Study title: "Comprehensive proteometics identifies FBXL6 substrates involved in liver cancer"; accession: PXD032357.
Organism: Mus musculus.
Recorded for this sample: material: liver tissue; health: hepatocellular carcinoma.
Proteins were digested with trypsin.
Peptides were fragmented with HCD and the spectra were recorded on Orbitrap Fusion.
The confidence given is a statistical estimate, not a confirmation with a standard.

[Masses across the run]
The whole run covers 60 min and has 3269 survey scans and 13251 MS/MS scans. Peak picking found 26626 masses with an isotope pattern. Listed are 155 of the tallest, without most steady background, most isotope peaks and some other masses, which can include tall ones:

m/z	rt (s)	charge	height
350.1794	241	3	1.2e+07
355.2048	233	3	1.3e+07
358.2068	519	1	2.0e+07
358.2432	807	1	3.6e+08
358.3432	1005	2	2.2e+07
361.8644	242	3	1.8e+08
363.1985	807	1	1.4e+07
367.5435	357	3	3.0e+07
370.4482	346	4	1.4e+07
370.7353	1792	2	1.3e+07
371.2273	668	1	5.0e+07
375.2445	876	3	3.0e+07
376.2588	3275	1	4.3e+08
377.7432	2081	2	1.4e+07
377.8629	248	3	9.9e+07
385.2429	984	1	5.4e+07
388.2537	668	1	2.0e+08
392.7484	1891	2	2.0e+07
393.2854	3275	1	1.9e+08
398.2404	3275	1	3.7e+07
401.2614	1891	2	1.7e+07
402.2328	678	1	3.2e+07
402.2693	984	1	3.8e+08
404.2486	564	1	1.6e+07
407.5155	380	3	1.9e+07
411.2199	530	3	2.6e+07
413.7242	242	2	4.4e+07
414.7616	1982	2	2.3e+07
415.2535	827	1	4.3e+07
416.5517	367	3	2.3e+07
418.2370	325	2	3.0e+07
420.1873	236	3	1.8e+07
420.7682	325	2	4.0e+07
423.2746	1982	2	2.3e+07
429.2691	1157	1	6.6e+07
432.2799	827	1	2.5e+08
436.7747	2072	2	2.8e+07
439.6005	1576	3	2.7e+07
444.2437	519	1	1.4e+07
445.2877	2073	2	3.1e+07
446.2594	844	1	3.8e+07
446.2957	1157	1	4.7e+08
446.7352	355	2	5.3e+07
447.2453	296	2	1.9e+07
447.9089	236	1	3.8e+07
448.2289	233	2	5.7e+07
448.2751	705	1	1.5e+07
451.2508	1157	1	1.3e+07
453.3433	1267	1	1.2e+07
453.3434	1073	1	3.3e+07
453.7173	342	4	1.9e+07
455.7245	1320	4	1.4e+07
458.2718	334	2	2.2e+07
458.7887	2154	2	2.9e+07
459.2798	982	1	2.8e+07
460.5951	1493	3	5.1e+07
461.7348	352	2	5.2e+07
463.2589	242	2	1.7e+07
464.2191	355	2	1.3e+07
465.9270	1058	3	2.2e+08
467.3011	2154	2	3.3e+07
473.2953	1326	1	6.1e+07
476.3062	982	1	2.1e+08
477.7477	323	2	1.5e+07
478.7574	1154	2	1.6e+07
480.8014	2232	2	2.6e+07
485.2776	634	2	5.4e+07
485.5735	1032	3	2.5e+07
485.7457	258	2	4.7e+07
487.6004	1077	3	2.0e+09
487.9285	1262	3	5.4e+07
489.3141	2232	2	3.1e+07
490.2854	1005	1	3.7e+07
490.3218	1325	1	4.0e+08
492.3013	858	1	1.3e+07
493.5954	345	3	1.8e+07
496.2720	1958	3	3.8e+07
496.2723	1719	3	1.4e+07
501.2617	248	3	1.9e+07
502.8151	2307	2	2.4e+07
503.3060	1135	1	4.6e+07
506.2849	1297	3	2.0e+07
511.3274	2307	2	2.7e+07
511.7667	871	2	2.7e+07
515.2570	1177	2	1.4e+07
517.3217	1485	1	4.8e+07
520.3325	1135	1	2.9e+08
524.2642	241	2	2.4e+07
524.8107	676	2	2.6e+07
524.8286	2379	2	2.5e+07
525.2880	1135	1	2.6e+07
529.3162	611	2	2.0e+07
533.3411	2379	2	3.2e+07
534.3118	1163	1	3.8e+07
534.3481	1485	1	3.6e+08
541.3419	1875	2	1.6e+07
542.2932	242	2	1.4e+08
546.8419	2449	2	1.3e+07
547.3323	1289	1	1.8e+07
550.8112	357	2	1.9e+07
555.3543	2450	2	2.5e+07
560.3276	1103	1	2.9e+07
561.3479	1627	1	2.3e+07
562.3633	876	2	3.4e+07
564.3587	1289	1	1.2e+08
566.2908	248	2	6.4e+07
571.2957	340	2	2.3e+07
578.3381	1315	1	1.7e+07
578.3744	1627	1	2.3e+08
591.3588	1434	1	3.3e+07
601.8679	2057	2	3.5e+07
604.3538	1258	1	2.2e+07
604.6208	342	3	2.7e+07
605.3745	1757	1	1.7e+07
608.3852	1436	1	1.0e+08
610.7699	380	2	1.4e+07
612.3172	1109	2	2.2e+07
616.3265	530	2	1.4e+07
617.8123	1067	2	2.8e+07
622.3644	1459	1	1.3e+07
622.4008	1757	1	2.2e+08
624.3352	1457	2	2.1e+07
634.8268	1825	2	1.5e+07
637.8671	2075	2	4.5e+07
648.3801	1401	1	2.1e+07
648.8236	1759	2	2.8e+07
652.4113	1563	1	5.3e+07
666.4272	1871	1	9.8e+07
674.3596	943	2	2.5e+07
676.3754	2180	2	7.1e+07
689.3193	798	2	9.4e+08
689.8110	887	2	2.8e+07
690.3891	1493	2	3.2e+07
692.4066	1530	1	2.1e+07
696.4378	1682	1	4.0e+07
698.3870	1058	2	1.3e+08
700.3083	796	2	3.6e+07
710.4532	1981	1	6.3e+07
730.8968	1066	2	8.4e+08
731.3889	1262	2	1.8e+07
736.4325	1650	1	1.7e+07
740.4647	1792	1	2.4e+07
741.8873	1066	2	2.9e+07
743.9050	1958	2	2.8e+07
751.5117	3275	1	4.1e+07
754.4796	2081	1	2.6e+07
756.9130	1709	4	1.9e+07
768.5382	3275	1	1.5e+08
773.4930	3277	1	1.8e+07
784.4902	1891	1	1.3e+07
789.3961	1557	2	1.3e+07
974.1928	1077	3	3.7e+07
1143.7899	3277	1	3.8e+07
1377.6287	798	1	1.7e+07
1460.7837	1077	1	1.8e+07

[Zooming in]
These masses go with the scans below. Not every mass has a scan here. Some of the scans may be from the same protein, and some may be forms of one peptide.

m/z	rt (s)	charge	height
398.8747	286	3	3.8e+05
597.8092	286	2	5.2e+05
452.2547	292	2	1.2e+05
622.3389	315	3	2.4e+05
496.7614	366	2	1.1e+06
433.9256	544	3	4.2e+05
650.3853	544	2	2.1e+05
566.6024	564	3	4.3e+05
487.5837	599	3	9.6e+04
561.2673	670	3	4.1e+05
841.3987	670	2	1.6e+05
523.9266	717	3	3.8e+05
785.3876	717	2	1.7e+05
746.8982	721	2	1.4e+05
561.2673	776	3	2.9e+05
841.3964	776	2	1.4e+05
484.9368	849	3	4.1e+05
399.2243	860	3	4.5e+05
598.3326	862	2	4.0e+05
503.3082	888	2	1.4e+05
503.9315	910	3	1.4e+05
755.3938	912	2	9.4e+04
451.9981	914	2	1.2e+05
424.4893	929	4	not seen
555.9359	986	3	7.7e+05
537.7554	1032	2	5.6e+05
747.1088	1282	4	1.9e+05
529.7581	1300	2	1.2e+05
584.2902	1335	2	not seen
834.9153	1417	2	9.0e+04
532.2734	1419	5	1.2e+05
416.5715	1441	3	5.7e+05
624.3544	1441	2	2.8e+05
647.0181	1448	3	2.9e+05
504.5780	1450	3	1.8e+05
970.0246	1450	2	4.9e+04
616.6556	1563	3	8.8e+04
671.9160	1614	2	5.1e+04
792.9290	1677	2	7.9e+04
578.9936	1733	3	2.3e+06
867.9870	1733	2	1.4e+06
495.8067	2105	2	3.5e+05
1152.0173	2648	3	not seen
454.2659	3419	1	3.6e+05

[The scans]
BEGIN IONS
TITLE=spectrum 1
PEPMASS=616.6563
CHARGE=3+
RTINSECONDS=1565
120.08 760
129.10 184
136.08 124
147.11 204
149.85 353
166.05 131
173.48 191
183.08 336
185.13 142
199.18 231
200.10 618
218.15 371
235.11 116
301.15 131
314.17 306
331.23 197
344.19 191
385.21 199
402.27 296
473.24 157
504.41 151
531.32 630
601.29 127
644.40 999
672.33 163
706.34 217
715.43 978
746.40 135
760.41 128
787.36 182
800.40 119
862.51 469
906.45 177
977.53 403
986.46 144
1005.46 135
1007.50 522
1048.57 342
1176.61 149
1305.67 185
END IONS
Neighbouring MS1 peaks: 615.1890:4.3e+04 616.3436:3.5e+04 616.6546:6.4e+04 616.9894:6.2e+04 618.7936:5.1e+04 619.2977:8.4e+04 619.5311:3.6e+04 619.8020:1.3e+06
Rank 1: AQTK(+114.04)EQADFAIEALAK
Estimated probability: 90%
Other candidates: AQTK(+114.04)EQADFALEALAK (10%)
Leucine and isoleucine cannot be told apart here.
From: Myosin-9 (Myh9, Q8VDD5) (or a close relative)
Marked peaks (top candidate): y1 (147.11), y2 (218.15), y3 (331.23), y4 (402.27), y5 (531.32), y6 (644.40), y7 (715.43), y8 (862.51), y9 (977.53), y10 (1048.57), y12 (1305.67), b2 (200.10), b3 (301.15), b5 (672.33), b6 (800.40), b8 (986.46), y1-H2O (129.10), b2-NH3 (183.08), internal AI (185.13), internal AIE (314.17), internal TK(+114.04) (344.19), internal AIEA (385.21), internal TK(+114.04)E (473.24), internal QTK(+114.04)E (601.29), F immonium (120.08)

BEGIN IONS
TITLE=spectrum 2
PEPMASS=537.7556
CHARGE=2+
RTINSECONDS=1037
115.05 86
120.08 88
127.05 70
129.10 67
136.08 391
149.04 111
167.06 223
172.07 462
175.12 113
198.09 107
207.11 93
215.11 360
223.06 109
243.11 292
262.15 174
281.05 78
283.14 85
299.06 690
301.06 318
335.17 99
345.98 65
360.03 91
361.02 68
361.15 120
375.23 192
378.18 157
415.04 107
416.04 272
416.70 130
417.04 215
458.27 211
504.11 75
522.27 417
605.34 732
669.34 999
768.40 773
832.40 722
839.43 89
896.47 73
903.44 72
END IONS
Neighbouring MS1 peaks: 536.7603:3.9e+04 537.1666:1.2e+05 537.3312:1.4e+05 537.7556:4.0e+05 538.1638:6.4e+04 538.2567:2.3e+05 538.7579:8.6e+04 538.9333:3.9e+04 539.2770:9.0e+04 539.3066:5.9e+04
Rank 1: GGGAYFM(+15.99)ISR
Estimated probability: 99%
Other candidates: none found
From: Solute carrier family 12 member 9 (Slc12a9, Q99MR3)
Marked peaks: y1 (175.12), y2 (262.15), y3 (375.23), y4 (522.27), y5 (669.34), y5++ (335.17), y6 (832.40), y6++ (416.70), y7 (903.44), b2 (115.05), b3 (172.07), b4 (243.11), y4-CH4SO (458.27), y5-CH4SO (605.34), y6-CH4SO (768.40), y7-CH4SO (839.43), a4 (215.11), F immonium (120.08), Y immonium (136.08)

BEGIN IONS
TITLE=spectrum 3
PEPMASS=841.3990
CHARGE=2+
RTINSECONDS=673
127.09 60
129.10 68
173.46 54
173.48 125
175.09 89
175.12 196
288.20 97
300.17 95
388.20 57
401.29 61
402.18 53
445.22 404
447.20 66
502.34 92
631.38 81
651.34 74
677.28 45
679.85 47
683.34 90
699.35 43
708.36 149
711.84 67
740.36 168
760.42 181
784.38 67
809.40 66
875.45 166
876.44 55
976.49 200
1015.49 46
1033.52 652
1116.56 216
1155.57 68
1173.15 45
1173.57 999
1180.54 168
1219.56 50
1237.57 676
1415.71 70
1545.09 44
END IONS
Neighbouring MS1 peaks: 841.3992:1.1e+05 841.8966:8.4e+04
Rank 1: AMK(+114.04)GM(+15.99)GTDEETLIR
Estimated probability: 99%
Other candidates: none found
From: Annexin A13 (Anxa13, Q99JG3)
Marked peaks: y1 (175.12), y2 (288.20), y3 (401.29), y4 (502.34), y5 (631.38), y6 (760.42), y7 (875.45), y8 (976.49), y9 (1033.52), y10 (1180.54), y11 (1237.57), y12++ (740.36), b3 (445.22), y9-H2O (1015.49), y10-CH4SO (1116.56), y11-CH4SO (1173.57), y11-H2O (1219.56), y12-CH4SO (1415.71), y12-CH4SO++ (708.36), a2 (175.09), precursor-CH4SO++ (809.40), internal K(+114.04)G (300.17), internal K(+114.04)GM(+15.99) (447.20)

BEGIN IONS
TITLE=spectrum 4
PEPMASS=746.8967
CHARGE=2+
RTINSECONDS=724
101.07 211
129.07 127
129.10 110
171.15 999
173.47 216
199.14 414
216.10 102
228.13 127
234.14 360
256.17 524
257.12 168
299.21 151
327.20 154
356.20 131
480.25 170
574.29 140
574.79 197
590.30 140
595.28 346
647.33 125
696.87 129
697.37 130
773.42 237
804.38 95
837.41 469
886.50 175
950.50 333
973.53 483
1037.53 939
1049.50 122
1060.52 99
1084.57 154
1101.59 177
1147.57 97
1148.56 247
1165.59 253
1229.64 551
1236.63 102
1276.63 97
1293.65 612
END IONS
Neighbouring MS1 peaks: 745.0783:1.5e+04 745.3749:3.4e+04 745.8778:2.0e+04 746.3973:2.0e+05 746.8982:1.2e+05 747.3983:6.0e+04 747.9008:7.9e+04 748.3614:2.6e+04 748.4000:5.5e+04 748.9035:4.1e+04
Rank 1: VVGAQSLK(+114.04)DM(+15.99)VSK as its M+1 isotope
Estimated probability: 99%
Other candidates: none found
From: 6-phosphogluconate dehydrogenase, decarboxylating (Pgd, Q9DCD0)
Marked peaks: y2 (234.14), y4 (480.25), y5 (595.28), y6 (837.41), y7 (950.50), y8 (1037.53), y9 (1165.59), y10 (1236.63), y11 (1293.65), y11++ (647.33), y12++ (696.87), b2 (199.14), b3 (256.17), b4 (327.20), y1-H2O (129.10), y6-CH4SO (773.42), y7-CH4SO (886.50), y8-CH4SO (973.53), y9-CH4SO (1101.59), y9-H2O (1147.57), y9-NH3 (1148.56), y9-H2O++ (574.29), y9-NH3++ (574.79), y11-NH3 (1276.63), a2 (171.15), a4 (299.21), internal GA (129.07), internal QS (216.10), internal VGA (228.13), internal GAQ (257.12), internal VGAQ (356.20), Q immonium (101.07), y12++ M+1 (697.37)

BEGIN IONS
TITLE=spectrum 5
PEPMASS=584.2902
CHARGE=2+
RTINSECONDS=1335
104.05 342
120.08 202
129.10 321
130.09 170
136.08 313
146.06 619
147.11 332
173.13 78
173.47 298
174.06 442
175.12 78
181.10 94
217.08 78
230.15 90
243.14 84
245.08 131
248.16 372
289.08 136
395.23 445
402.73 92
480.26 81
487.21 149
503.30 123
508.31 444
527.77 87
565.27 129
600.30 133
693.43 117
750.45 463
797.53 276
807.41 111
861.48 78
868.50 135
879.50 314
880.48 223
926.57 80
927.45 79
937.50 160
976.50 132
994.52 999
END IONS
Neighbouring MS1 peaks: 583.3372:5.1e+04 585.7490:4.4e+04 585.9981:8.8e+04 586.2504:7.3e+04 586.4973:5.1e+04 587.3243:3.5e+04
Rank 1: (+42.01)-MDEK(+114.04)LFTK
Estimated probability: 99%
Other candidates: none found
From: Serine/threonine-protein phosphatase 2A catalytic subunit alpha isoform (Ppp2ca, P63330)
Marked peaks: y1 (147.11), y2 (248.16), y3 (395.23), y4 (508.31), y5 (750.45), y6 (879.50), y7 (994.52), b1 (174.06), b2 (289.08), y1-H2O (129.10), y1-NH3 (130.09), y2-H2O (230.15), y6-H2O (861.48), y7-H2O (976.50), a1 (146.06), internal DE-CO (217.08), internal DE (245.08), internal DEK(+114.04) (487.21), internal K(+114.04)LF (503.30), internal DEK(+114.04)L (600.30), M immonium (104.05), F immonium (120.08)

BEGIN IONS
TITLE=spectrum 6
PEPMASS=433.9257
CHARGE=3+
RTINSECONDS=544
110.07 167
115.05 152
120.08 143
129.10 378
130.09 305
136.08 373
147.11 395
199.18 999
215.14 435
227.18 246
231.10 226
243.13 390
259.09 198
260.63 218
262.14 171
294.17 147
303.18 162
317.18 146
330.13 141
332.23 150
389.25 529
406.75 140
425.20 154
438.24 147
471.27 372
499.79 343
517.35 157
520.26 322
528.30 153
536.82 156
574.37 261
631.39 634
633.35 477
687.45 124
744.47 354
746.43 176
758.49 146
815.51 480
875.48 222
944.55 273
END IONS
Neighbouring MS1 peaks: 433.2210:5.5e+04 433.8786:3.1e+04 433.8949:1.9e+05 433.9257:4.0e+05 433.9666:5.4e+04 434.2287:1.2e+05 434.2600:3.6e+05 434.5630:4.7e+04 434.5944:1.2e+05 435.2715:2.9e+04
Rank 1: LLDQEAKLK(+114.04)K
Estimated probability: 85%
Other candidates: none found
From: Golgin subfamily A member 4 (Golga4, Q91VW5)
Marked peaks: y1 (147.11), y2 (389.25), b2 (227.18), y1-H2O (129.10), y1-NH3 (130.09), y6-H2O++ (406.75), y7-NH3++ (471.27), y8-H2O++ (528.30), a2 (199.18)

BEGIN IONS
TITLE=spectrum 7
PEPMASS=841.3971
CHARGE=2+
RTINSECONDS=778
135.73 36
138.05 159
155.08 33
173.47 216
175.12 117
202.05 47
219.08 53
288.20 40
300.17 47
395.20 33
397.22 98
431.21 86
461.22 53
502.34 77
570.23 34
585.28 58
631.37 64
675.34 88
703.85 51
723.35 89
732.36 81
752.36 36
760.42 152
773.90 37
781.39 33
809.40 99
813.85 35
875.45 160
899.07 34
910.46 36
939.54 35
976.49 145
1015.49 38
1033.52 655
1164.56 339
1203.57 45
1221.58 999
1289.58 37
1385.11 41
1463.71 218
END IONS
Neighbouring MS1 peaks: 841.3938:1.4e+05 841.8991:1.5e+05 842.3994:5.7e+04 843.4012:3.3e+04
Same precursor as scan 3, but 2 min later. A modification may sit on another residue here, which would move the fragments between the two sites. The peaks in common include scan 3's y1, y2, y4, y5, y6, y7, y8 and y9.
Rank 1: AM(+15.99)K(+114.04)GMGTDEETLIR
Estimated probability: 99%
Other candidates: none found
From: Annexin A13 (Anxa13, Q99JG3)
Marked peaks: y1 (175.12), y2 (288.20), y4 (502.34), y5 (631.37), y6 (760.42), y7 (875.45), y8 (976.49), y9 (1033.52), y10 (1164.56), y11 (1221.58), y12 (1463.71), y12++ (732.36), b2 (219.08), b3 (461.22), y9-H2O (1015.49), y11-H2O (1203.57), y12-H2O++ (723.35), b2-CH4SO (155.08), b3-CH4SO (397.22), b5-CH4SO (585.28), precursor-CH4SO++ (809.40), internal K(+114.04)G (300.17), internal K(+114.04)GM (431.21)

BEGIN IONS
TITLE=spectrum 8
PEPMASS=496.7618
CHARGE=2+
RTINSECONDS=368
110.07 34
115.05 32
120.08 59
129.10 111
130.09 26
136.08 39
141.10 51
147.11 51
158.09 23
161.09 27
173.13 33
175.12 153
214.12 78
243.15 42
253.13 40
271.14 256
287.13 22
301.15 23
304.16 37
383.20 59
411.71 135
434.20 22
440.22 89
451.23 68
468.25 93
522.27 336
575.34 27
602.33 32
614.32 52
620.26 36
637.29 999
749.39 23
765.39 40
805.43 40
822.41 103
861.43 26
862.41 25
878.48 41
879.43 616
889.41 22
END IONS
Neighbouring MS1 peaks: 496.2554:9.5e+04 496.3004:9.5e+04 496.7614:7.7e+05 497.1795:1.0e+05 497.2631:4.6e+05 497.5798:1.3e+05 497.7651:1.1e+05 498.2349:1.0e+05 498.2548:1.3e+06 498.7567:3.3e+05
Rank 1: IK(+114.04)DAFER
Estimated probability: 99%
Other candidates: none found
From: 6-phosphogluconate dehydrogenase, decarboxylating (Pgd, Q9DCD0)
Marked peaks: y1 (175.12), y2 (304.16), y3 (451.23), y4 (522.27), y5 (637.29), y6 (879.43), y6++ (440.22), y1-NH3 (158.09), y2-NH3 (287.13), y3-NH3 (434.20), y5-NH3 (620.26), y6-NH3 (862.41), F immonium (120.08)

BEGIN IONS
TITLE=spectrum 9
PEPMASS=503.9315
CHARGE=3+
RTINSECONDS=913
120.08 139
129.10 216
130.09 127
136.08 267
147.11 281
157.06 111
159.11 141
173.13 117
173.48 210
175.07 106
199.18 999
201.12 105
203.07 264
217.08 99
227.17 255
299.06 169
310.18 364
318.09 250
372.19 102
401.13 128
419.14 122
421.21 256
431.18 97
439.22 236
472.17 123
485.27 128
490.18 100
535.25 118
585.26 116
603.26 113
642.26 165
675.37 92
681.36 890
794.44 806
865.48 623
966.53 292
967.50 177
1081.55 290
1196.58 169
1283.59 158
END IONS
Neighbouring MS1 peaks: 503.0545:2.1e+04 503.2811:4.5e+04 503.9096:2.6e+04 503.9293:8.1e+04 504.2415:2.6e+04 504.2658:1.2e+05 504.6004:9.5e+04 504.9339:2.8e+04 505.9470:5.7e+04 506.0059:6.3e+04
Rank 1: ILSDDTALK(+114.04)EYK
Estimated probability: 99%
Other candidates: none found
From: UV excision repair protein RAD23 homolog B (Rad23b, P54728)
Marked peaks: y1 (147.11), y2 (310.18), y3 (439.22), y4 (681.36), y5 (794.44), y6 (865.48), y7 (966.53), y8 (1081.55), y9 (1196.58), b2 (227.17), y1-H2O (129.10), y1-NH3 (130.09), y3-H2O (421.21), a2 (199.18), internal LS-CO (173.13), internal SD-CO (175.07), internal LS (201.12), internal SD (203.07), internal DT (217.08), internal SDD (318.09), internal K(+114.04)E (372.19), internal SDDT (419.14), internal LSDD (431.18), internal LK(+114.04)E (485.27), internal K(+114.04)EY (535.25), Y immonium (136.08)

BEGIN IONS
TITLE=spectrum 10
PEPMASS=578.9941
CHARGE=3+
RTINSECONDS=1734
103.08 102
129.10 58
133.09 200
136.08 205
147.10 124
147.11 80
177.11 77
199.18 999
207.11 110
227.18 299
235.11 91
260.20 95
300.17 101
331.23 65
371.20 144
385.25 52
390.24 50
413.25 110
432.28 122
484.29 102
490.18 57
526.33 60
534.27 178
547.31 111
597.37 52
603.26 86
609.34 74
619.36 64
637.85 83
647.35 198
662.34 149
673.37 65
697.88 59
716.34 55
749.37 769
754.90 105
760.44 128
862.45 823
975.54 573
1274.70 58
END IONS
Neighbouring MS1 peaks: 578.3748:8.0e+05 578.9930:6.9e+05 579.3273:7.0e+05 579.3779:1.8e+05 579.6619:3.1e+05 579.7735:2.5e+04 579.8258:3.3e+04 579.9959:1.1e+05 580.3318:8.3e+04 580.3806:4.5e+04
Rank 1: LIYAGK(+114.04)ILSDDTALK
Estimated probability: 99%
Other candidates: none found
From: UV excision repair protein RAD23 homolog B (Rad23b, P54728)
Marked peaks: y1 (147.11), y2 (260.20), y3 (331.23), y4 (432.28), y5 (547.31), y6 (662.34), y7 (749.37), y8 (862.45), y9 (975.54), y10++ (609.34), y11 (1274.70), y11++ (637.85), y12++ (673.37), y13++ (754.90), b2 (227.18), b3 (390.24), b6 (760.44), y1-H2O (129.10), a2 (199.18), internal YA-CO (207.11), internal YA (235.11), internal GK(+114.04) (300.17), internal AGK(+114.04) (371.20), internal GK(+114.04)I (413.25), internal AGK(+114.04)I (484.29), internal GK(+114.04)IL (526.33), internal YAGK(+114.04) (534.27), Y immonium (136.08)

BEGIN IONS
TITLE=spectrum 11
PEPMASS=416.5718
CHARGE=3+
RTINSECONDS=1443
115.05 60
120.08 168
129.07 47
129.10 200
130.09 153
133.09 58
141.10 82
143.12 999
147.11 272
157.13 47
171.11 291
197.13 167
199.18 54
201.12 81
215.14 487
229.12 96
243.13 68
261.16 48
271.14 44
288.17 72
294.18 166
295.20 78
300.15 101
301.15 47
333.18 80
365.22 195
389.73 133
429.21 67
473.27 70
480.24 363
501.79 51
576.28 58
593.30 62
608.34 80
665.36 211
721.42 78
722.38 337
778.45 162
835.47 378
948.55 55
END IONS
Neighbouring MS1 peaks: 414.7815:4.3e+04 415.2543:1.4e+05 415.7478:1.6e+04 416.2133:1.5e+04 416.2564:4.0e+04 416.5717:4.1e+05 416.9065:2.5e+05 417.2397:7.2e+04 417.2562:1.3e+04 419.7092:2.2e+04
Rank 1: AVEILK(+114.04)DAFK
Estimated probability: 99%
Other candidates: none found
From: Ubiquitin carboxyl-terminal hydrolase 25 (Usp25, P57080)
Marked peaks: y1 (147.11), y2 (294.18), y3 (365.22), y4 (480.24), y5 (722.38), y6 (835.47), y7 (948.55), b2 (171.11), b3 (300.15), y1-H2O (129.10), y1-NH3 (130.09), a2 (143.12), internal VE-CO (201.12), internal EI-CO (215.14), internal VE (229.12), internal EI (243.13), internal K(+114.04)DA (429.21), internal K(+114.04)DAF (576.28), F immonium (120.08)

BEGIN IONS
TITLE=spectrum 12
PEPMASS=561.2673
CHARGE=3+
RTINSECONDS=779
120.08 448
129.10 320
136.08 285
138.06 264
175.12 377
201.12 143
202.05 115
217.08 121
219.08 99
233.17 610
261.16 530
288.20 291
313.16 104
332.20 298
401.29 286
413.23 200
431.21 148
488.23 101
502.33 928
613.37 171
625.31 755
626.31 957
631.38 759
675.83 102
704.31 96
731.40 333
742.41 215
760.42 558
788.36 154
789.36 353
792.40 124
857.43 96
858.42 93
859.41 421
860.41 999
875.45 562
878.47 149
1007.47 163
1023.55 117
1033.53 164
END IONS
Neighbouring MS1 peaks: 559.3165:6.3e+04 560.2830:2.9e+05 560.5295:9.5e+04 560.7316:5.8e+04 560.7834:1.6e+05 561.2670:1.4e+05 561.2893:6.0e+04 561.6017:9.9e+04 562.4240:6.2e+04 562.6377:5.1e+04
The same neutral mass as scan 7, at another charge and at about the same time. Recurring here: scan 7's b2, y1, y2, y4, y5, y6, y7 and y9.
Rank 1: AM(+15.99)K(+114.04)GMGTDEETLIR
Estimated probability: 90%
Other candidates: AMK(+114.04)GM(+15.99)GTDEETLIR (5%)
Same sequence; the site is what is uncertain.
From: Annexin A13 (Anxa13, Q99JG3)
Marked peaks (top candidate): y1 (175.12), y2 (288.20), y3 (401.29), y4 (502.33), y5 (631.38), y6 (760.42), y7 (875.45), y9 (1033.53), b2 (219.08), y5-H2O (613.37), y6-H2O (742.41), y7-H2O (857.43), y7-NH3 (858.42), internal K(+114.04)GM (431.21), internal K(+114.04)GMG (488.23)
Probable second peptide in the scan: LFAYPDTHR, 2+, precursor 560.28. Ions: b2 (261.16), b3 (332.20), y3 (413.23), y5 (625.31), y7 (859.41)

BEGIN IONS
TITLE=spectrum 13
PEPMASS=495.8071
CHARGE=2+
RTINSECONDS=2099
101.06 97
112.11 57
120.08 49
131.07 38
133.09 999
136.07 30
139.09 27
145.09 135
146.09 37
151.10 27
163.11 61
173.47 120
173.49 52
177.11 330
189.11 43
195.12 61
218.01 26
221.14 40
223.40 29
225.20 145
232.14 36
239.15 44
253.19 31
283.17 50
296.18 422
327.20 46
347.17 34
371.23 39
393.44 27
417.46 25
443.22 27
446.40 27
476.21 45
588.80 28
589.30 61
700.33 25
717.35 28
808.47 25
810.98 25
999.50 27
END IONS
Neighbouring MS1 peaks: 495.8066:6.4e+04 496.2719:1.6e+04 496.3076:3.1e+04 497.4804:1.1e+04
Rank 1: unknown

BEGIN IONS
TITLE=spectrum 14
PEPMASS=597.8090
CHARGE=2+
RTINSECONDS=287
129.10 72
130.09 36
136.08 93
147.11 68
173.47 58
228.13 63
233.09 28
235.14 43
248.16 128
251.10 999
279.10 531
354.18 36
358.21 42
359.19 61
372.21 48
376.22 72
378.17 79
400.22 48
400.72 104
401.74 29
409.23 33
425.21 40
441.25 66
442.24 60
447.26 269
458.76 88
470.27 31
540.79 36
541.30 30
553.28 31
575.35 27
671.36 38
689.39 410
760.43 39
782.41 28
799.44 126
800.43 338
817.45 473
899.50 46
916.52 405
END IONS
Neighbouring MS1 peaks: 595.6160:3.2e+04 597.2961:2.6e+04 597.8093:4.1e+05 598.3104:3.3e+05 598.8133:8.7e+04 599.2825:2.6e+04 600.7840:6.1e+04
Rank 1: DYVQK(+114.04)AQTK
Estimated probability: 99%
Other candidates: none found
From: Myosin-9 (Myh9, Q8VDD5) (or a close relative)
Marked peaks: y1 (147.11), y2 (248.16), y3 (376.22), y4 (447.26), y5 (689.39), y6 (817.45), y6++ (409.23), y7 (916.52), y7++ (458.76), b2 (279.10), b3 (378.17), y1-H2O (129.10), y1-NH3 (130.09), y3-H2O (358.21), y3-NH3 (359.19), y6-H2O (799.44), y6-NH3 (800.43), y6-H2O++ (400.22), y6-NH3++ (400.72), y7-NH3 (899.50), a2 (251.10), internal VQ (228.13), internal QK(+114.04)A (442.24), internal VQK(+114.04) (470.27), Y immonium (136.08)

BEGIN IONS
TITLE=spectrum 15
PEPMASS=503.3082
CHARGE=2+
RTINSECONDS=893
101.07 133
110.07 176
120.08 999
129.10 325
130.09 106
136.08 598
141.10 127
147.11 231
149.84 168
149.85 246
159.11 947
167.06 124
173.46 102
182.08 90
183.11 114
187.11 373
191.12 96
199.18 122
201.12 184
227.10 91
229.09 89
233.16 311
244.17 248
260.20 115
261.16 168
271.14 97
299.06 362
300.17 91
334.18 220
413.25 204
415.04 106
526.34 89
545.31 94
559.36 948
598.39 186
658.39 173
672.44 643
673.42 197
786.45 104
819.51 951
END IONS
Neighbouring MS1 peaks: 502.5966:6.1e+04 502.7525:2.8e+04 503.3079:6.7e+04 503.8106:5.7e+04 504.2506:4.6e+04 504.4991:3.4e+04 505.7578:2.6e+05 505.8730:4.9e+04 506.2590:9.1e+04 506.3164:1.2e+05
Rank 1: SVFLGK(+114.04)IK
Estimated probability: 99%
Other candidates: none found
From: 6-phosphogluconate dehydrogenase, decarboxylating (Pgd, Q9DCD0)
Marked peaks: y1 (147.11), y2 (260.20), y4 (559.36), y5 (672.44), y6 (819.51), b2 (187.11), b3 (334.18), y1-H2O (129.10), y1-NH3 (130.09), a2 (159.11), internal FL-CO (233.16), internal FL (261.16), internal GK(+114.04) (300.17), internal LGK(+114.04) (413.25), internal LGK(+114.04)I (526.34), F immonium (120.08)

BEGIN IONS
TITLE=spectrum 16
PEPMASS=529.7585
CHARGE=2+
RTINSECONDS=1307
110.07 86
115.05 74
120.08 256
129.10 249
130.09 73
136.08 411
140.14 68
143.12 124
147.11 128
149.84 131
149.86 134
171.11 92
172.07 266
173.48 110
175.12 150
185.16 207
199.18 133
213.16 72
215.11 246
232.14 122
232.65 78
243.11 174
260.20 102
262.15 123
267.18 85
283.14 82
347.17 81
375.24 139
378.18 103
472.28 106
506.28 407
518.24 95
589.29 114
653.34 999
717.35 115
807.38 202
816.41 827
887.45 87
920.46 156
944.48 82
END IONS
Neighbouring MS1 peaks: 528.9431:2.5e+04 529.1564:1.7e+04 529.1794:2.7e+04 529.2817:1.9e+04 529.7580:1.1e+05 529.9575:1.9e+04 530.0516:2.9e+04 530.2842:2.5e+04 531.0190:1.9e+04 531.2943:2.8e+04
Compared with scan 2, this peptide measures about 15.99 Da lighter. The peaks in common include that scan's b2, b3, b4, y1, y2 and y3. Shifted by that mass: scan 2's y4 to 506.28, y5 to 653.34, y6 to 816.41, y7 to 887.45.
Rank 1: GGGAYFMISR
Estimated probability: 99%
Other candidates: none found
From: Solute carrier family 12 member 9 (Slc12a9, Q99MR3)
Marked peaks: y1 (175.12), y2 (262.15), y3 (375.24), y4 (506.28), y5 (653.34), y6 (816.41), y7 (887.45), b2 (115.05), b3 (172.07), b4 (243.11), a4 (215.11), F immonium (120.08), Y immonium (136.08)

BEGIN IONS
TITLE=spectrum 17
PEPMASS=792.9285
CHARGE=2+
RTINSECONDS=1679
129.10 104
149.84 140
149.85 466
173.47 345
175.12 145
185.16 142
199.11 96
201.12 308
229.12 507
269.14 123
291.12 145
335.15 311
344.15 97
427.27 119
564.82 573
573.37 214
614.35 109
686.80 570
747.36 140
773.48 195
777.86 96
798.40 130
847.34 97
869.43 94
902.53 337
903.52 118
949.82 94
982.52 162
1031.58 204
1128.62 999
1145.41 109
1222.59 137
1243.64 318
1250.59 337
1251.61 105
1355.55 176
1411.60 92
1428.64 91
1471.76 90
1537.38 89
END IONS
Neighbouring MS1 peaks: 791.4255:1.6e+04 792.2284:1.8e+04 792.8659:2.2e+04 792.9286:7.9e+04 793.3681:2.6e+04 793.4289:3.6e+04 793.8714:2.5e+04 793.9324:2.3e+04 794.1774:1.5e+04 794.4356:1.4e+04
Rank 1: IDIDPEETVK(+114.04)ALK
Estimated probability: 65%
Other candidates: IDIDPEETVKALK(+114.04) (35%)
Same sequence; the site is what is uncertain.
From: UV excision repair protein RAD23 homolog B (Rad23b, P54728)
Marked peaks (top candidate): y4 (573.37), y6 (773.48), y7 (902.53), y8 (1031.58), y9 (1128.62), y9++ (564.82), y10 (1243.64), y12 (1471.76), b2 (229.12), y1-H2O (129.10), a2 (201.12), internal DID (344.15), internal K(+114.04)AL (427.27), internal PEETVK(+114.04) (798.40)

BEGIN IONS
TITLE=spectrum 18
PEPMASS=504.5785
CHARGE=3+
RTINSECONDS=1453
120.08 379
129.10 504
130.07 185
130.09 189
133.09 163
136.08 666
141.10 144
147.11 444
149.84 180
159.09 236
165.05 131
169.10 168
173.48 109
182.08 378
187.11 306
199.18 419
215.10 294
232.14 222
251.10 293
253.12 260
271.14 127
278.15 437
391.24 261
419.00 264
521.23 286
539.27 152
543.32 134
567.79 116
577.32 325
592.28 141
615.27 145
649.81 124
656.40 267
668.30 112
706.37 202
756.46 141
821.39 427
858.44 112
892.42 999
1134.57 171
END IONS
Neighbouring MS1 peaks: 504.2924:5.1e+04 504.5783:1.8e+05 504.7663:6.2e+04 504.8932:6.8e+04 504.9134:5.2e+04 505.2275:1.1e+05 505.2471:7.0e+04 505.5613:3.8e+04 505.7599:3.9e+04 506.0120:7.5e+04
Rank 1: VDYK(+114.04)ADEWLMK
Estimated probability: 99%
Other candidates: none found
From: Myosin-9 (Myh9, Q8VDD5) (or a close relative)
Marked peaks: y1 (147.11), y2 (278.15), y3 (391.24), y4 (577.32), y5 (706.37), y6 (821.39), y7 (892.42), y8 (1134.57), y8++ (567.79), b2 (215.10), y1-H2O (129.10), y1-NH3 (130.09), a2 (187.11), Y immonium (136.08), W immonium (159.09)

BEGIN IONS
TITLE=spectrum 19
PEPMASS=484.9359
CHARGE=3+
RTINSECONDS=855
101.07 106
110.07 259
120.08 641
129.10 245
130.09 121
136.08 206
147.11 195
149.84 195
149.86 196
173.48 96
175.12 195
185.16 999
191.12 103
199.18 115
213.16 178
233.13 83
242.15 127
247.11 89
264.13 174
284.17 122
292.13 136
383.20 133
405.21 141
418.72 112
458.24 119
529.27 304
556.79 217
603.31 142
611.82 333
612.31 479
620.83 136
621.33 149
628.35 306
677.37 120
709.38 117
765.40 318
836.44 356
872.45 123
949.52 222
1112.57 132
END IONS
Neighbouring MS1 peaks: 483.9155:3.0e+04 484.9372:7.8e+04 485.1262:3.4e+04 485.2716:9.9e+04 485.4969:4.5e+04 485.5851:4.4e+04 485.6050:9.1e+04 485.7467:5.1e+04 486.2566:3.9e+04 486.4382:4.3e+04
Rank 1: VIQYLAHVASSHK
Estimated probability: 99%
Other candidates: none found
From: Myosin-9 (Myh9, Q8VDD5) (or a close relative)
Marked peaks: y1 (147.11), y2 (284.17), y4 (458.24), y5 (529.27), y6 (628.35), y7 (765.40), y7++ (383.20), y8 (836.44), y8++ (418.72), y9 (949.52), y10 (1112.57), y10++ (556.79), y11++ (620.83), y12++ (677.37), b2 (213.16), y1-H2O (129.10), y1-NH3 (130.09), y11-H2O++ (611.82), y11-NH3++ (612.31), a2 (185.16), internal IQ (242.15), internal QY-CO (264.13), internal QY (292.13), internal IQY (405.21), Q immonium (101.07), H immonium (110.07), Y immonium (136.08), y11++ M+1 (621.33)

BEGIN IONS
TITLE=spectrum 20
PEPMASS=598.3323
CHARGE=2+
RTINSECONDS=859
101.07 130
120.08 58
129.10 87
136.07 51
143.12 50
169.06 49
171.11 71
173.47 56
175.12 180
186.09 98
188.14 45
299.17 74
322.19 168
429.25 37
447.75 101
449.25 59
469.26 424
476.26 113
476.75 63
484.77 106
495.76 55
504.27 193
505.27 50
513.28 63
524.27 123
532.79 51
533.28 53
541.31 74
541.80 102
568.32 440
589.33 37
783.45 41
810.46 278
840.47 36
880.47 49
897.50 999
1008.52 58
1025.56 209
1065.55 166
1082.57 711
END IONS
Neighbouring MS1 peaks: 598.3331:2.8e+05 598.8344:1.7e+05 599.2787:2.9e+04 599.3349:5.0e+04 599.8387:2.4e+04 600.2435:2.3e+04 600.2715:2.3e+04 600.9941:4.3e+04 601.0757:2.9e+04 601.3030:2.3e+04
Rank 1: IGQSK(+114.04)VFFR
Estimated probability: 99%
Other candidates: none found
From: Myosin-9 (Myh9, Q8VDD5)
Marked peaks: y1 (175.12), y2 (322.19), y3 (469.26), y4 (568.32), y5 (810.46), y6 (897.50), y6++ (449.25), y7 (1025.56), y7++ (513.28), y8 (1082.57), b2 (171.11), b3 (299.17), y6-NH3 (880.47), y7-NH3 (1008.52), y7-H2O++ (504.27), y8-NH3 (1065.55), y8-H2O++ (532.79), y8-NH3++ (533.28), a2 (143.12), precursor-H2O++ (589.33), internal GQ (186.09), internal SK(+114.04)V (429.25), Q immonium (101.07), F immonium (120.08)

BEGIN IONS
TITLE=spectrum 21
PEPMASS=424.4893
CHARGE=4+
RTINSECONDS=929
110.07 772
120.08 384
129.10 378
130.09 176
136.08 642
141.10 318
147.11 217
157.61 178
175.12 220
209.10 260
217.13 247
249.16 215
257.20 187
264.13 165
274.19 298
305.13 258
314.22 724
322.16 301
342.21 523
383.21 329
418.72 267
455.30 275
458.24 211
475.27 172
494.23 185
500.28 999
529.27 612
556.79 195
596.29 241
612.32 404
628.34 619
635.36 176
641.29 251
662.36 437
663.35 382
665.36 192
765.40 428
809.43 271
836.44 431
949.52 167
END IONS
Compared with scan 19, the neutral mass is about 242.14 Da heavier. The peaks in common include scan 19's y5, y6, y7, y7++, y8, y8++, y9 and y10++. Shifted by that mass: scan 19's b2 to 455.30 (b3 here).
Rank 1: K(+114.04)VIQYLAHVASSHK
Estimated probability: 99%
Other candidates: none found
From: Myosin-9 (Myh9, Q8VDD5) (or a close relative)
Marked peaks: y1 (147.11), y4 (458.24), y5 (529.27), y6 (628.34), y7 (765.40), y7++ (383.21), y8 (836.44), y8++ (418.72), y9 (949.52), y9++ (475.27), y10++ (556.79), b2 (342.21), b3 (455.30), y1-H2O (129.10), y1-NH3 (130.09), y11-NH3++ (612.32), a2 (314.22), internal AH (209.10), H immonium (110.07), Y immonium (136.08)

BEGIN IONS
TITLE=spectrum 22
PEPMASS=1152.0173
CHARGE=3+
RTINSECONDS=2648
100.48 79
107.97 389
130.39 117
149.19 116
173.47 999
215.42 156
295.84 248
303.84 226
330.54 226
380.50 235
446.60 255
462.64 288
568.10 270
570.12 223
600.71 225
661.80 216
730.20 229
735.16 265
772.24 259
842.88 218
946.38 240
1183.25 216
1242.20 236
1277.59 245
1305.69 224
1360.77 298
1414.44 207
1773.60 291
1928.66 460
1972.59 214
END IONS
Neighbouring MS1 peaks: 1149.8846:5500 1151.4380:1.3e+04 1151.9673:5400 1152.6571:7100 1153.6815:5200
Rank 1: no reliable match

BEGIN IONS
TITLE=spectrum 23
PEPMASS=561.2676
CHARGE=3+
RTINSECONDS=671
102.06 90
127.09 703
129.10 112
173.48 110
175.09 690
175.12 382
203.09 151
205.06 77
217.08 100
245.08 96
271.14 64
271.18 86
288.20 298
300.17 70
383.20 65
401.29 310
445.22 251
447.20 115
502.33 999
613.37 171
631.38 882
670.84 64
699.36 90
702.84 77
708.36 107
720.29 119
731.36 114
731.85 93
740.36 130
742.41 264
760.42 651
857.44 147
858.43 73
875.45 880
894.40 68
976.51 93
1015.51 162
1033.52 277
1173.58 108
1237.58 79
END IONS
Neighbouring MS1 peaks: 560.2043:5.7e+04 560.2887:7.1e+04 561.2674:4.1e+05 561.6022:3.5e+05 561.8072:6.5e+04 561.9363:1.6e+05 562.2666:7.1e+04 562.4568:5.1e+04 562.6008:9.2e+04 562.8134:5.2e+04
The same precursor as scan 12, but 2 min earlier. A modification may sit on another residue here, which would move the fragments between the two sites. The peaks in common include that scan's y1, y2, y3, y4, y5, y6, y7 and y9.
Rank 1: AMK(+114.04)GM(+15.99)GTDEETLIR
Estimated probability: 99%
Other candidates: none found
From: Annexin A13 (Anxa13, Q99JG3)
Marked peaks: y1 (175.12), y2 (288.20), y3 (401.29), y4 (502.33), y5 (631.38), y6 (760.42), y7 (875.45), y8 (976.51), y9 (1033.52), y11 (1237.58), y12++ (740.36), b2 (203.09), b3 (445.22), y2-NH3 (271.18), y5-H2O (613.37), y6-H2O (742.41), y7-H2O (857.44), y7-NH3 (858.43), y9-H2O (1015.51), y11-CH4SO (1173.58), y12-CH4SO++ (708.36), y12-H2O++ (731.36), y12-NH3++ (731.85), a2 (175.09), internal GM(+15.99) (205.06), internal TD (217.08), internal DE (245.08), internal K(+114.04)G (300.17), internal K(+114.04)GM(+15.99) (447.20), E immonium (102.06)

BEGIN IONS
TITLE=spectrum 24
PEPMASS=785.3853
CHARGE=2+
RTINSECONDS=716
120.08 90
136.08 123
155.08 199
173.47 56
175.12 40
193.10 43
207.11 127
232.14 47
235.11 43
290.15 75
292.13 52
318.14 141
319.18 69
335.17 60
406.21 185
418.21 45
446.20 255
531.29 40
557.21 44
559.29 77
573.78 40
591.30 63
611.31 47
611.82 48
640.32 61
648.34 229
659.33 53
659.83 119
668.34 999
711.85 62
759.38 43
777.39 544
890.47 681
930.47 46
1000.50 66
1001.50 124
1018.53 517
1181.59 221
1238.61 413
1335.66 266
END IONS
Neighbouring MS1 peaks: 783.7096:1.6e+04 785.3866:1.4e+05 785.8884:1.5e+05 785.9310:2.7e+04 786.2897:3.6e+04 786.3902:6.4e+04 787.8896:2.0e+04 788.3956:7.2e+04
Rank 1: FSPGYQIEK(+114.04)SSGR
Estimated probability: 99%
Other candidates: none found
From: UDP-glucuronosyltransferase 2B17 (Ugt2b17, P17717)
Marked peaks: y1 (175.12), y2 (232.14), y3 (319.18), y4 (406.21), y5 (648.34), y6 (777.39), y7 (890.47), y8 (1018.53), y9 (1181.59), y9++ (591.30), y10 (1238.61), y11 (1335.66), y11++ (668.34), y12++ (711.85), b2 (235.11), y6-H2O (759.38), y8-NH3 (1001.50), y11-H2O++ (659.33), y11-NH3++ (659.83), b9-H2O++ (573.78), a2 (207.11), internal PG (155.08), internal YQ (292.13), internal PGY (318.14), internal PGYQ (446.20), internal PGYQI (559.29), F immonium (120.08), Y immonium (136.08)

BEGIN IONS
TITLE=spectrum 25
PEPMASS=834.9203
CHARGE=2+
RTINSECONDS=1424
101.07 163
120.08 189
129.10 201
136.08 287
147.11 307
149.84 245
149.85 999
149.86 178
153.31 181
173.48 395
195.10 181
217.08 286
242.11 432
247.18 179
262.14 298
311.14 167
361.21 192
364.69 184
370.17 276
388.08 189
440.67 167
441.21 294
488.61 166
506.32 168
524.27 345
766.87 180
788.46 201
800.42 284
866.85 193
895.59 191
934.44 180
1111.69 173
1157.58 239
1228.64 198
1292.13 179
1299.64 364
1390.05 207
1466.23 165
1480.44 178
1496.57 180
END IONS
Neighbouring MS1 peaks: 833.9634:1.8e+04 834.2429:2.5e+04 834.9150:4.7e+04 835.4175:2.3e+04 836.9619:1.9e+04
Rank 1: (+42.01)-AQQAADK(+114.04)YLYVDK
Estimated probability: 90%
Other candidates: none found
From: Myosin-9 (Myh9, Q8VDD5)
Marked peaks: y1 (147.11), y2 (262.14), y3 (361.21), y4 (524.27), y6 (800.42), y8 (1157.58), y9 (1228.64), y10 (1299.64), b2 (242.11), b3 (370.17), b4 (441.21), y1-H2O (129.10), Q immonium (101.07), Y immonium (136.08)

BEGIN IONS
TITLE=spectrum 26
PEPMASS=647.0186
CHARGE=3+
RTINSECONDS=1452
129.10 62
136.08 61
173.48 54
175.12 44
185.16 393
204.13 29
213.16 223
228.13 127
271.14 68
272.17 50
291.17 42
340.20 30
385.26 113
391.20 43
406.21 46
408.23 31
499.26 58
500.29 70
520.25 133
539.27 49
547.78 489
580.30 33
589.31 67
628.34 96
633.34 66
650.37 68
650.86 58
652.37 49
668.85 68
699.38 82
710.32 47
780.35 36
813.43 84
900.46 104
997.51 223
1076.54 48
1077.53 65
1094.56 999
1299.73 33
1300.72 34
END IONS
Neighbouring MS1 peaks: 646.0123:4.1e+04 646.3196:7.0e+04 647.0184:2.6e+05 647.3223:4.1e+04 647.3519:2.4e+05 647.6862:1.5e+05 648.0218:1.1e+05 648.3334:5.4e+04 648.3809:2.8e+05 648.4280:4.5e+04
Rank 1: LVLNYK(+114.04)PPSNAQDLPR
Estimated probability: 99%
Other candidates: none found
From: Ubiquitin carboxyl-terminal hydrolase 25 (Usp25, P57080)
Marked peaks: y1 (175.12), y2 (272.17), y3 (385.26), y4 (500.29), y5 (628.34), y6 (699.38), y7 (813.43), y8 (900.46), y9 (997.51), y9++ (499.26), y10 (1094.56), y10++ (547.78), y11++ (668.85), b2 (213.16), y10-H2O (1076.54), y10-NH3 (1077.53), y10-NH3++ (539.27), a2 (185.16), internal LN (228.13), internal K(+114.04)P (340.20), internal LNY (391.20), internal YK(+114.04) (406.21), internal NYK(+114.04) (520.25), internal LNYK(+114.04) (633.34), Y immonium (136.08)

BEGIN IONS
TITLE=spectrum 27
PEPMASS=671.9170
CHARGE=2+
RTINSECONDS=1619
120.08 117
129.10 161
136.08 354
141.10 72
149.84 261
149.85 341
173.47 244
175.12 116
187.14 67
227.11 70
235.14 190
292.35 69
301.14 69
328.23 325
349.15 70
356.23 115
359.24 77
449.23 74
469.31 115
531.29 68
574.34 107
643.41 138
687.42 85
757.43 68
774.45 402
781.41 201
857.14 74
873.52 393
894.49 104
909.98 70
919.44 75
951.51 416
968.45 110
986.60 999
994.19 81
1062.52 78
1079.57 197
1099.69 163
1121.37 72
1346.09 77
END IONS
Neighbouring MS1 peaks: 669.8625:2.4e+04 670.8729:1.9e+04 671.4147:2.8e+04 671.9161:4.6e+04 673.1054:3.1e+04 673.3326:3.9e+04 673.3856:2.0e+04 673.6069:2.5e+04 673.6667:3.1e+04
Rank 1: K(+114.04)ILVSLLQASR as its M+1 isotope
Estimated probability: 99%
Other candidates: none found
From: Annexin A13 (Anxa13, Q99JG3)
Marked peaks: y1 (175.12), y5 (574.34), y6 (687.42), y7 (774.45), y8 (873.52), y9 (986.60), y10 (1099.69), b2 (356.23), b3 (469.31), y7-NH3 (757.43), a2 (328.23)

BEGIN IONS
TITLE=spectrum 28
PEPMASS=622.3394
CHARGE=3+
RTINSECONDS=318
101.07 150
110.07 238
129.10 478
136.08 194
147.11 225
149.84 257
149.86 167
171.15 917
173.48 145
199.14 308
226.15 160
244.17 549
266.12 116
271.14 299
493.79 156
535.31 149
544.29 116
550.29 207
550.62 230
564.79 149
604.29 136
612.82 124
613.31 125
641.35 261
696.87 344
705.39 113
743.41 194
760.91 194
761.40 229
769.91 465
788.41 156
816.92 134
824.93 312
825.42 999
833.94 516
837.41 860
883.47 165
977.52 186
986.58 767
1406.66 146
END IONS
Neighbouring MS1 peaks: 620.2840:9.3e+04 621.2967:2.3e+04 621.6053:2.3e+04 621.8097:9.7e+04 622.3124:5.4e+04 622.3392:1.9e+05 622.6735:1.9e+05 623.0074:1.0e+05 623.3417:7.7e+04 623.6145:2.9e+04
Rank 1: VVQEQGTHPK(+114.04)FQKPK
Estimated probability: 60%
Other candidates: VVQEQGTHPKFQK(+114.04)PK (40%)
Same sequence; the site is what is uncertain.
From: Myosin-9 (Myh9, Q8VDD5)
Marked peaks (top candidate): y1 (147.11), y2 (244.17), y7 (986.58), y7++ (493.79), y10++ (641.35), y11++ (705.39), y12++ (769.91), y13++ (833.94), y14++ (883.47), b2 (199.14), y1-H2O (129.10), y2-H2O (226.15), y11-NH3++ (696.87), y12-H2O++ (760.91), y13-H2O++ (824.93), y13-NH3++ (825.42), a2 (171.15), internal PK(+114.04)FQK (743.41), Q immonium (101.07), H immonium (110.07), y12-H2O++ M+1 (761.40)

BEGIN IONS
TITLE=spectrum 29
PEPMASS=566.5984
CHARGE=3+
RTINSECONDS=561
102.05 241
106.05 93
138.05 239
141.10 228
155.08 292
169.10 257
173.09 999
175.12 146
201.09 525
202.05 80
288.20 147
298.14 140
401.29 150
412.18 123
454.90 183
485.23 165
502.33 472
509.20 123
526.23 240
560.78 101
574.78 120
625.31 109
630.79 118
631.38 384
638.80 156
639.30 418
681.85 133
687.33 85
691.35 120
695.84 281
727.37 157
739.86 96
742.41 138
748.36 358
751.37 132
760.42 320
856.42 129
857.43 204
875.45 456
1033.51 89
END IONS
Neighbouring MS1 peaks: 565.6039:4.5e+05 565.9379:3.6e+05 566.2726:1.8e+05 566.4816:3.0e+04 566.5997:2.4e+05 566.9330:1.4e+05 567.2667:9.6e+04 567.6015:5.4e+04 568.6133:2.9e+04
Against scan 3, this peptide measures about 15.99 Da heavier. Shared peaks include that scan's y1, y2, y3, y4, y5, y6, y7 and y9.
Rank 1: AM(+15.99)K(+114.04)GM(+15.99)GTDEETLIR
Estimated probability: 99%
Other candidates: none found
From: Annexin A13 (Anxa13, Q99JG3)
Marked peaks: y1 (175.12), y2 (288.20), y3 (401.29), y4 (502.33), y5 (631.38), y6 (760.42), y7 (875.45), y9 (1033.51), y6-H2O (742.41), y7-H2O (857.43), b2-CH4SO (155.08), E immonium (102.05)

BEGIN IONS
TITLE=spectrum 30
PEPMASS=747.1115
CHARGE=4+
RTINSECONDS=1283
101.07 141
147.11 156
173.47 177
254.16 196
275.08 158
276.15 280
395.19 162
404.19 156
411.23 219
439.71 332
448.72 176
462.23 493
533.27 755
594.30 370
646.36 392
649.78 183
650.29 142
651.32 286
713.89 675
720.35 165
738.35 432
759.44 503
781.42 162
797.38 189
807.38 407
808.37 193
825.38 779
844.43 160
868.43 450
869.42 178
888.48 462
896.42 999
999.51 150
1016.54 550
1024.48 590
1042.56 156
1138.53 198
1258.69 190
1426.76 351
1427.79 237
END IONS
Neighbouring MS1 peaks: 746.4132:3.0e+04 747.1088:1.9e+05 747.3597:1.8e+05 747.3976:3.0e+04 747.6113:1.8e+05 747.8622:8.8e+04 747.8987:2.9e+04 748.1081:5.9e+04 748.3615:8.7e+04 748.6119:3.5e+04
Rank 1: RPPQDGSSAQNC(+57.02)SSSPAK(+114.04)QELIAWEK
Estimated probability: 99%
Other candidates: none found
From: Sodium- and chloride-dependent betaine transporter (Slc6a12, P31651)
Marked peaks: y1 (147.11), y2 (276.15), y3 (462.23), y4 (533.27), y5 (646.36), y6 (759.44), y7 (888.48), y8 (1016.54), y9 (1258.69), y11 (1426.76), y11++ (713.89), y14++ (844.43), b2 (254.16), b5 (594.30), b6 (651.32), b7 (738.35), b8 (825.38), b9 (896.42), b9++ (448.72), b10 (1024.48), b11 (1138.53), b12++ (649.78), y8-NH3 (999.51), b7-H2O (720.35), b8-H2O (807.38), b8-NH3 (808.37), b8-H2O++ (404.19), b9-H2O++ (439.71), a8 (797.38), internal NC(+57.02) (275.08), internal PAK(+114.04) (411.23), internal PAK(+114.04)QEL (781.42), Q immonium (101.07)

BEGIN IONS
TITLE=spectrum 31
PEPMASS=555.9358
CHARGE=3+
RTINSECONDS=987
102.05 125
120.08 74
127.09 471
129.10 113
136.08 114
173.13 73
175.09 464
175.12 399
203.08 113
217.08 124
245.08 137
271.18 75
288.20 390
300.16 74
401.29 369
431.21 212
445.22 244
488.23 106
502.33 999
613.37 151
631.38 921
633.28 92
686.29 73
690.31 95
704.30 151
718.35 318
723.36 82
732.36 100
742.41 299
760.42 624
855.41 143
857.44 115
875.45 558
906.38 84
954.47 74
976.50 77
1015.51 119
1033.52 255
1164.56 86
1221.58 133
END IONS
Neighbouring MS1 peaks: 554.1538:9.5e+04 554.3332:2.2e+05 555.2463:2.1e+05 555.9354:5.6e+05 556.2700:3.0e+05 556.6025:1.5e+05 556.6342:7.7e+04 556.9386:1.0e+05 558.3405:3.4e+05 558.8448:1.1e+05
Relative to scan 7, this peptide measures about 15.99 Da lighter. Recurring here: that scan's y5, y6, y7, y8, y9, y10, y11 and y12++. Moved by the same mass: scan 7's b2 to 203.08, b3 to 445.22.
Rank 1: AMK(+114.04)GMGTDEETLIR
Estimated probability: 99%
Other candidates: none found
From: Annexin A13 (Anxa13, Q99JG3)
Marked peaks: y1 (175.12), y2 (288.20), y3 (401.29), y4 (502.33), y5 (631.38), y6 (760.42), y7 (875.45), y8 (976.50), y9 (1033.52), y10 (1164.56), y11 (1221.58), y12++ (732.36), b2 (203.08), b3 (445.22), b6 (690.31), b8 (906.38), y2-NH3 (271.18), y5-H2O (613.37), y6-H2O (742.41), y7-H2O (857.44), y9-H2O (1015.51), y12-H2O++ (723.36), a2 (175.09), internal TD (217.08), internal DE (245.08), internal K(+114.04)G (300.16), internal MK(+114.04)G (431.21), internal K(+114.04)GMG (488.23), E immonium (102.05)

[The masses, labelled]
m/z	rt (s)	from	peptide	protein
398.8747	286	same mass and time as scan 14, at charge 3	DYVQK(+114.04)AQTK	Myh9 (or a close relative)
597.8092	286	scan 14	DYVQK(+114.04)AQTK	Myh9 (or a close relative)
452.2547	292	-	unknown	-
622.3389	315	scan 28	VVQEQGTHPK(+114.04)FQKPK (site uncertain)	Myh9
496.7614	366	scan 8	IK(+114.04)DAFER	Pgd
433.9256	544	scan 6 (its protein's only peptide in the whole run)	LLDQEAKLK(+114.04)K	Golga4 (rests on one peptide)
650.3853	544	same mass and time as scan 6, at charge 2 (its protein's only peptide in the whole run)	LLDQEAKLK(+114.04)K	Golga4 (rests on one peptide)
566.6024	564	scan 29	AM(+15.99)K(+114.04)GM(+15.99)GTDEETLIR	Anxa13
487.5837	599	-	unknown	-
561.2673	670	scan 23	AMK(+114.04)GM(+15.99)GTDEETLIR	Anxa13
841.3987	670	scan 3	AMK(+114.04)GM(+15.99)GTDEETLIR	Anxa13
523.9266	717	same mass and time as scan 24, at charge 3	FSPGYQIEK(+114.04)SSGR	Ugt2b17
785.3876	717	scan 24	FSPGYQIEK(+114.04)SSGR	Ugt2b17
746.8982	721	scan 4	VVGAQSLK(+114.04)DM(+15.99)VSK as its M+1 isotope	Pgd
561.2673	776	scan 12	AM(+15.99)K(+114.04)GMGTDEETLIR (site uncertain)	Anxa13
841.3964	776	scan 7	AM(+15.99)K(+114.04)GMGTDEETLIR	Anxa13
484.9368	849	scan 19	VIQYLAHVASSHK	Myh9 (or a close relative)
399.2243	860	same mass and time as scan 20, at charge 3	IGQSK(+114.04)VFFR	Myh9
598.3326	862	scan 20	IGQSK(+114.04)VFFR	Myh9
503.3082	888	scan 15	SVFLGK(+114.04)IK	Pgd
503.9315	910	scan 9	ILSDDTALK(+114.04)EYK	Rad23b
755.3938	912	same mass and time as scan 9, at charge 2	ILSDDTALK(+114.04)EYK	Rad23b
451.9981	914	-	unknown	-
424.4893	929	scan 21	K(+114.04)VIQYLAHVASSHK	Myh9 (or a close relative)
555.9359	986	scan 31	AMK(+114.04)GMGTDEETLIR	Anxa13
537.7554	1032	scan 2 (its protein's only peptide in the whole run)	GGGAYFM(+15.99)ISR	Slc12a9 (rests on one peptide)
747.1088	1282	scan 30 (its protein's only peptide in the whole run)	RPPQDGSSAQNC(+57.02)SSSPAK(+114.04)QELIAWEK	Slc6a12 (rests on one peptide)
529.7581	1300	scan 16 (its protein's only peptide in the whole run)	GGGAYFMISR	Slc12a9 (rests on one peptide)
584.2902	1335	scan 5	(+42.01)-MDEK(+114.04)LFTK	Ppp2ca
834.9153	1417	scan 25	(+42.01)-AQQAADK(+114.04)YLYVDK	Myh9
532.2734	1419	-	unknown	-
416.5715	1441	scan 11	AVEILK(+114.04)DAFK	Usp25
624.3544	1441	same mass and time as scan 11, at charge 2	AVEILK(+114.04)DAFK	Usp25
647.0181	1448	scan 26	LVLNYK(+114.04)PPSNAQDLPR	Usp25
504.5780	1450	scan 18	VDYK(+114.04)ADEWLMK	Myh9 (or a close relative)
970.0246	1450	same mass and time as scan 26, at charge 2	LVLNYK(+114.04)PPSNAQDLPR	Usp25
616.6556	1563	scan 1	AQTK(+114.04)EQADFAIEALAK	Myh9 (or a close relative)
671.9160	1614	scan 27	K(+114.04)ILVSLLQASR as its M+1 isotope	Anxa13
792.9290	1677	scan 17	IDIDPEETVK(+114.04)ALK (site uncertain)	Rad23b
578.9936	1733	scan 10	LIYAGK(+114.04)ILSDDTALK	Rad23b
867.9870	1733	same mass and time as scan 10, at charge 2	LIYAGK(+114.04)ILSDDTALK	Rad23b
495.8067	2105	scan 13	unknown	-
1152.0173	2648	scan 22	unknown	-
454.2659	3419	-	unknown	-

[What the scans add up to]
- Scans 1, 14, 18, 19, 20, 21, 25 and 28: 8 peptides of Myosin-9 (Myh9, Q8VDD5). These scans cover residues 2-14, 186-199, 399-419, 546-560, 577-587 and 756-764 of its 1960 residues. 5 of the peptides could also come from a close relative.
- Scans 3, 7, 12, 23, 27, 29 and 31: 2 peptides of Annexin A13 (Anxa13, Q99JG3). These scans cover residues 151-161 and 258-271 of its 317 residues.
- Scans 4, 8 and 15: 3 peptides of 6-phosphogluconate dehydrogenase, decarboxylating (Pgd, Q9DCD0). These scans cover residues 52-64 and 370-382 of its 483 residues.
- Scans 9, 10 and 17: 3 peptides of UV excision repair protein RAD23 homolog B (Rad23b, P54728). These scans cover residues 15-27 and 46-63 of its 416 residues.
- Scans 11 and 26: 2 peptides of Ubiquitin carboxyl-terminal hydrolase 25 (Usp25, P57080). These scans cover residues 196-211 and 245-254 of its 1055 residues.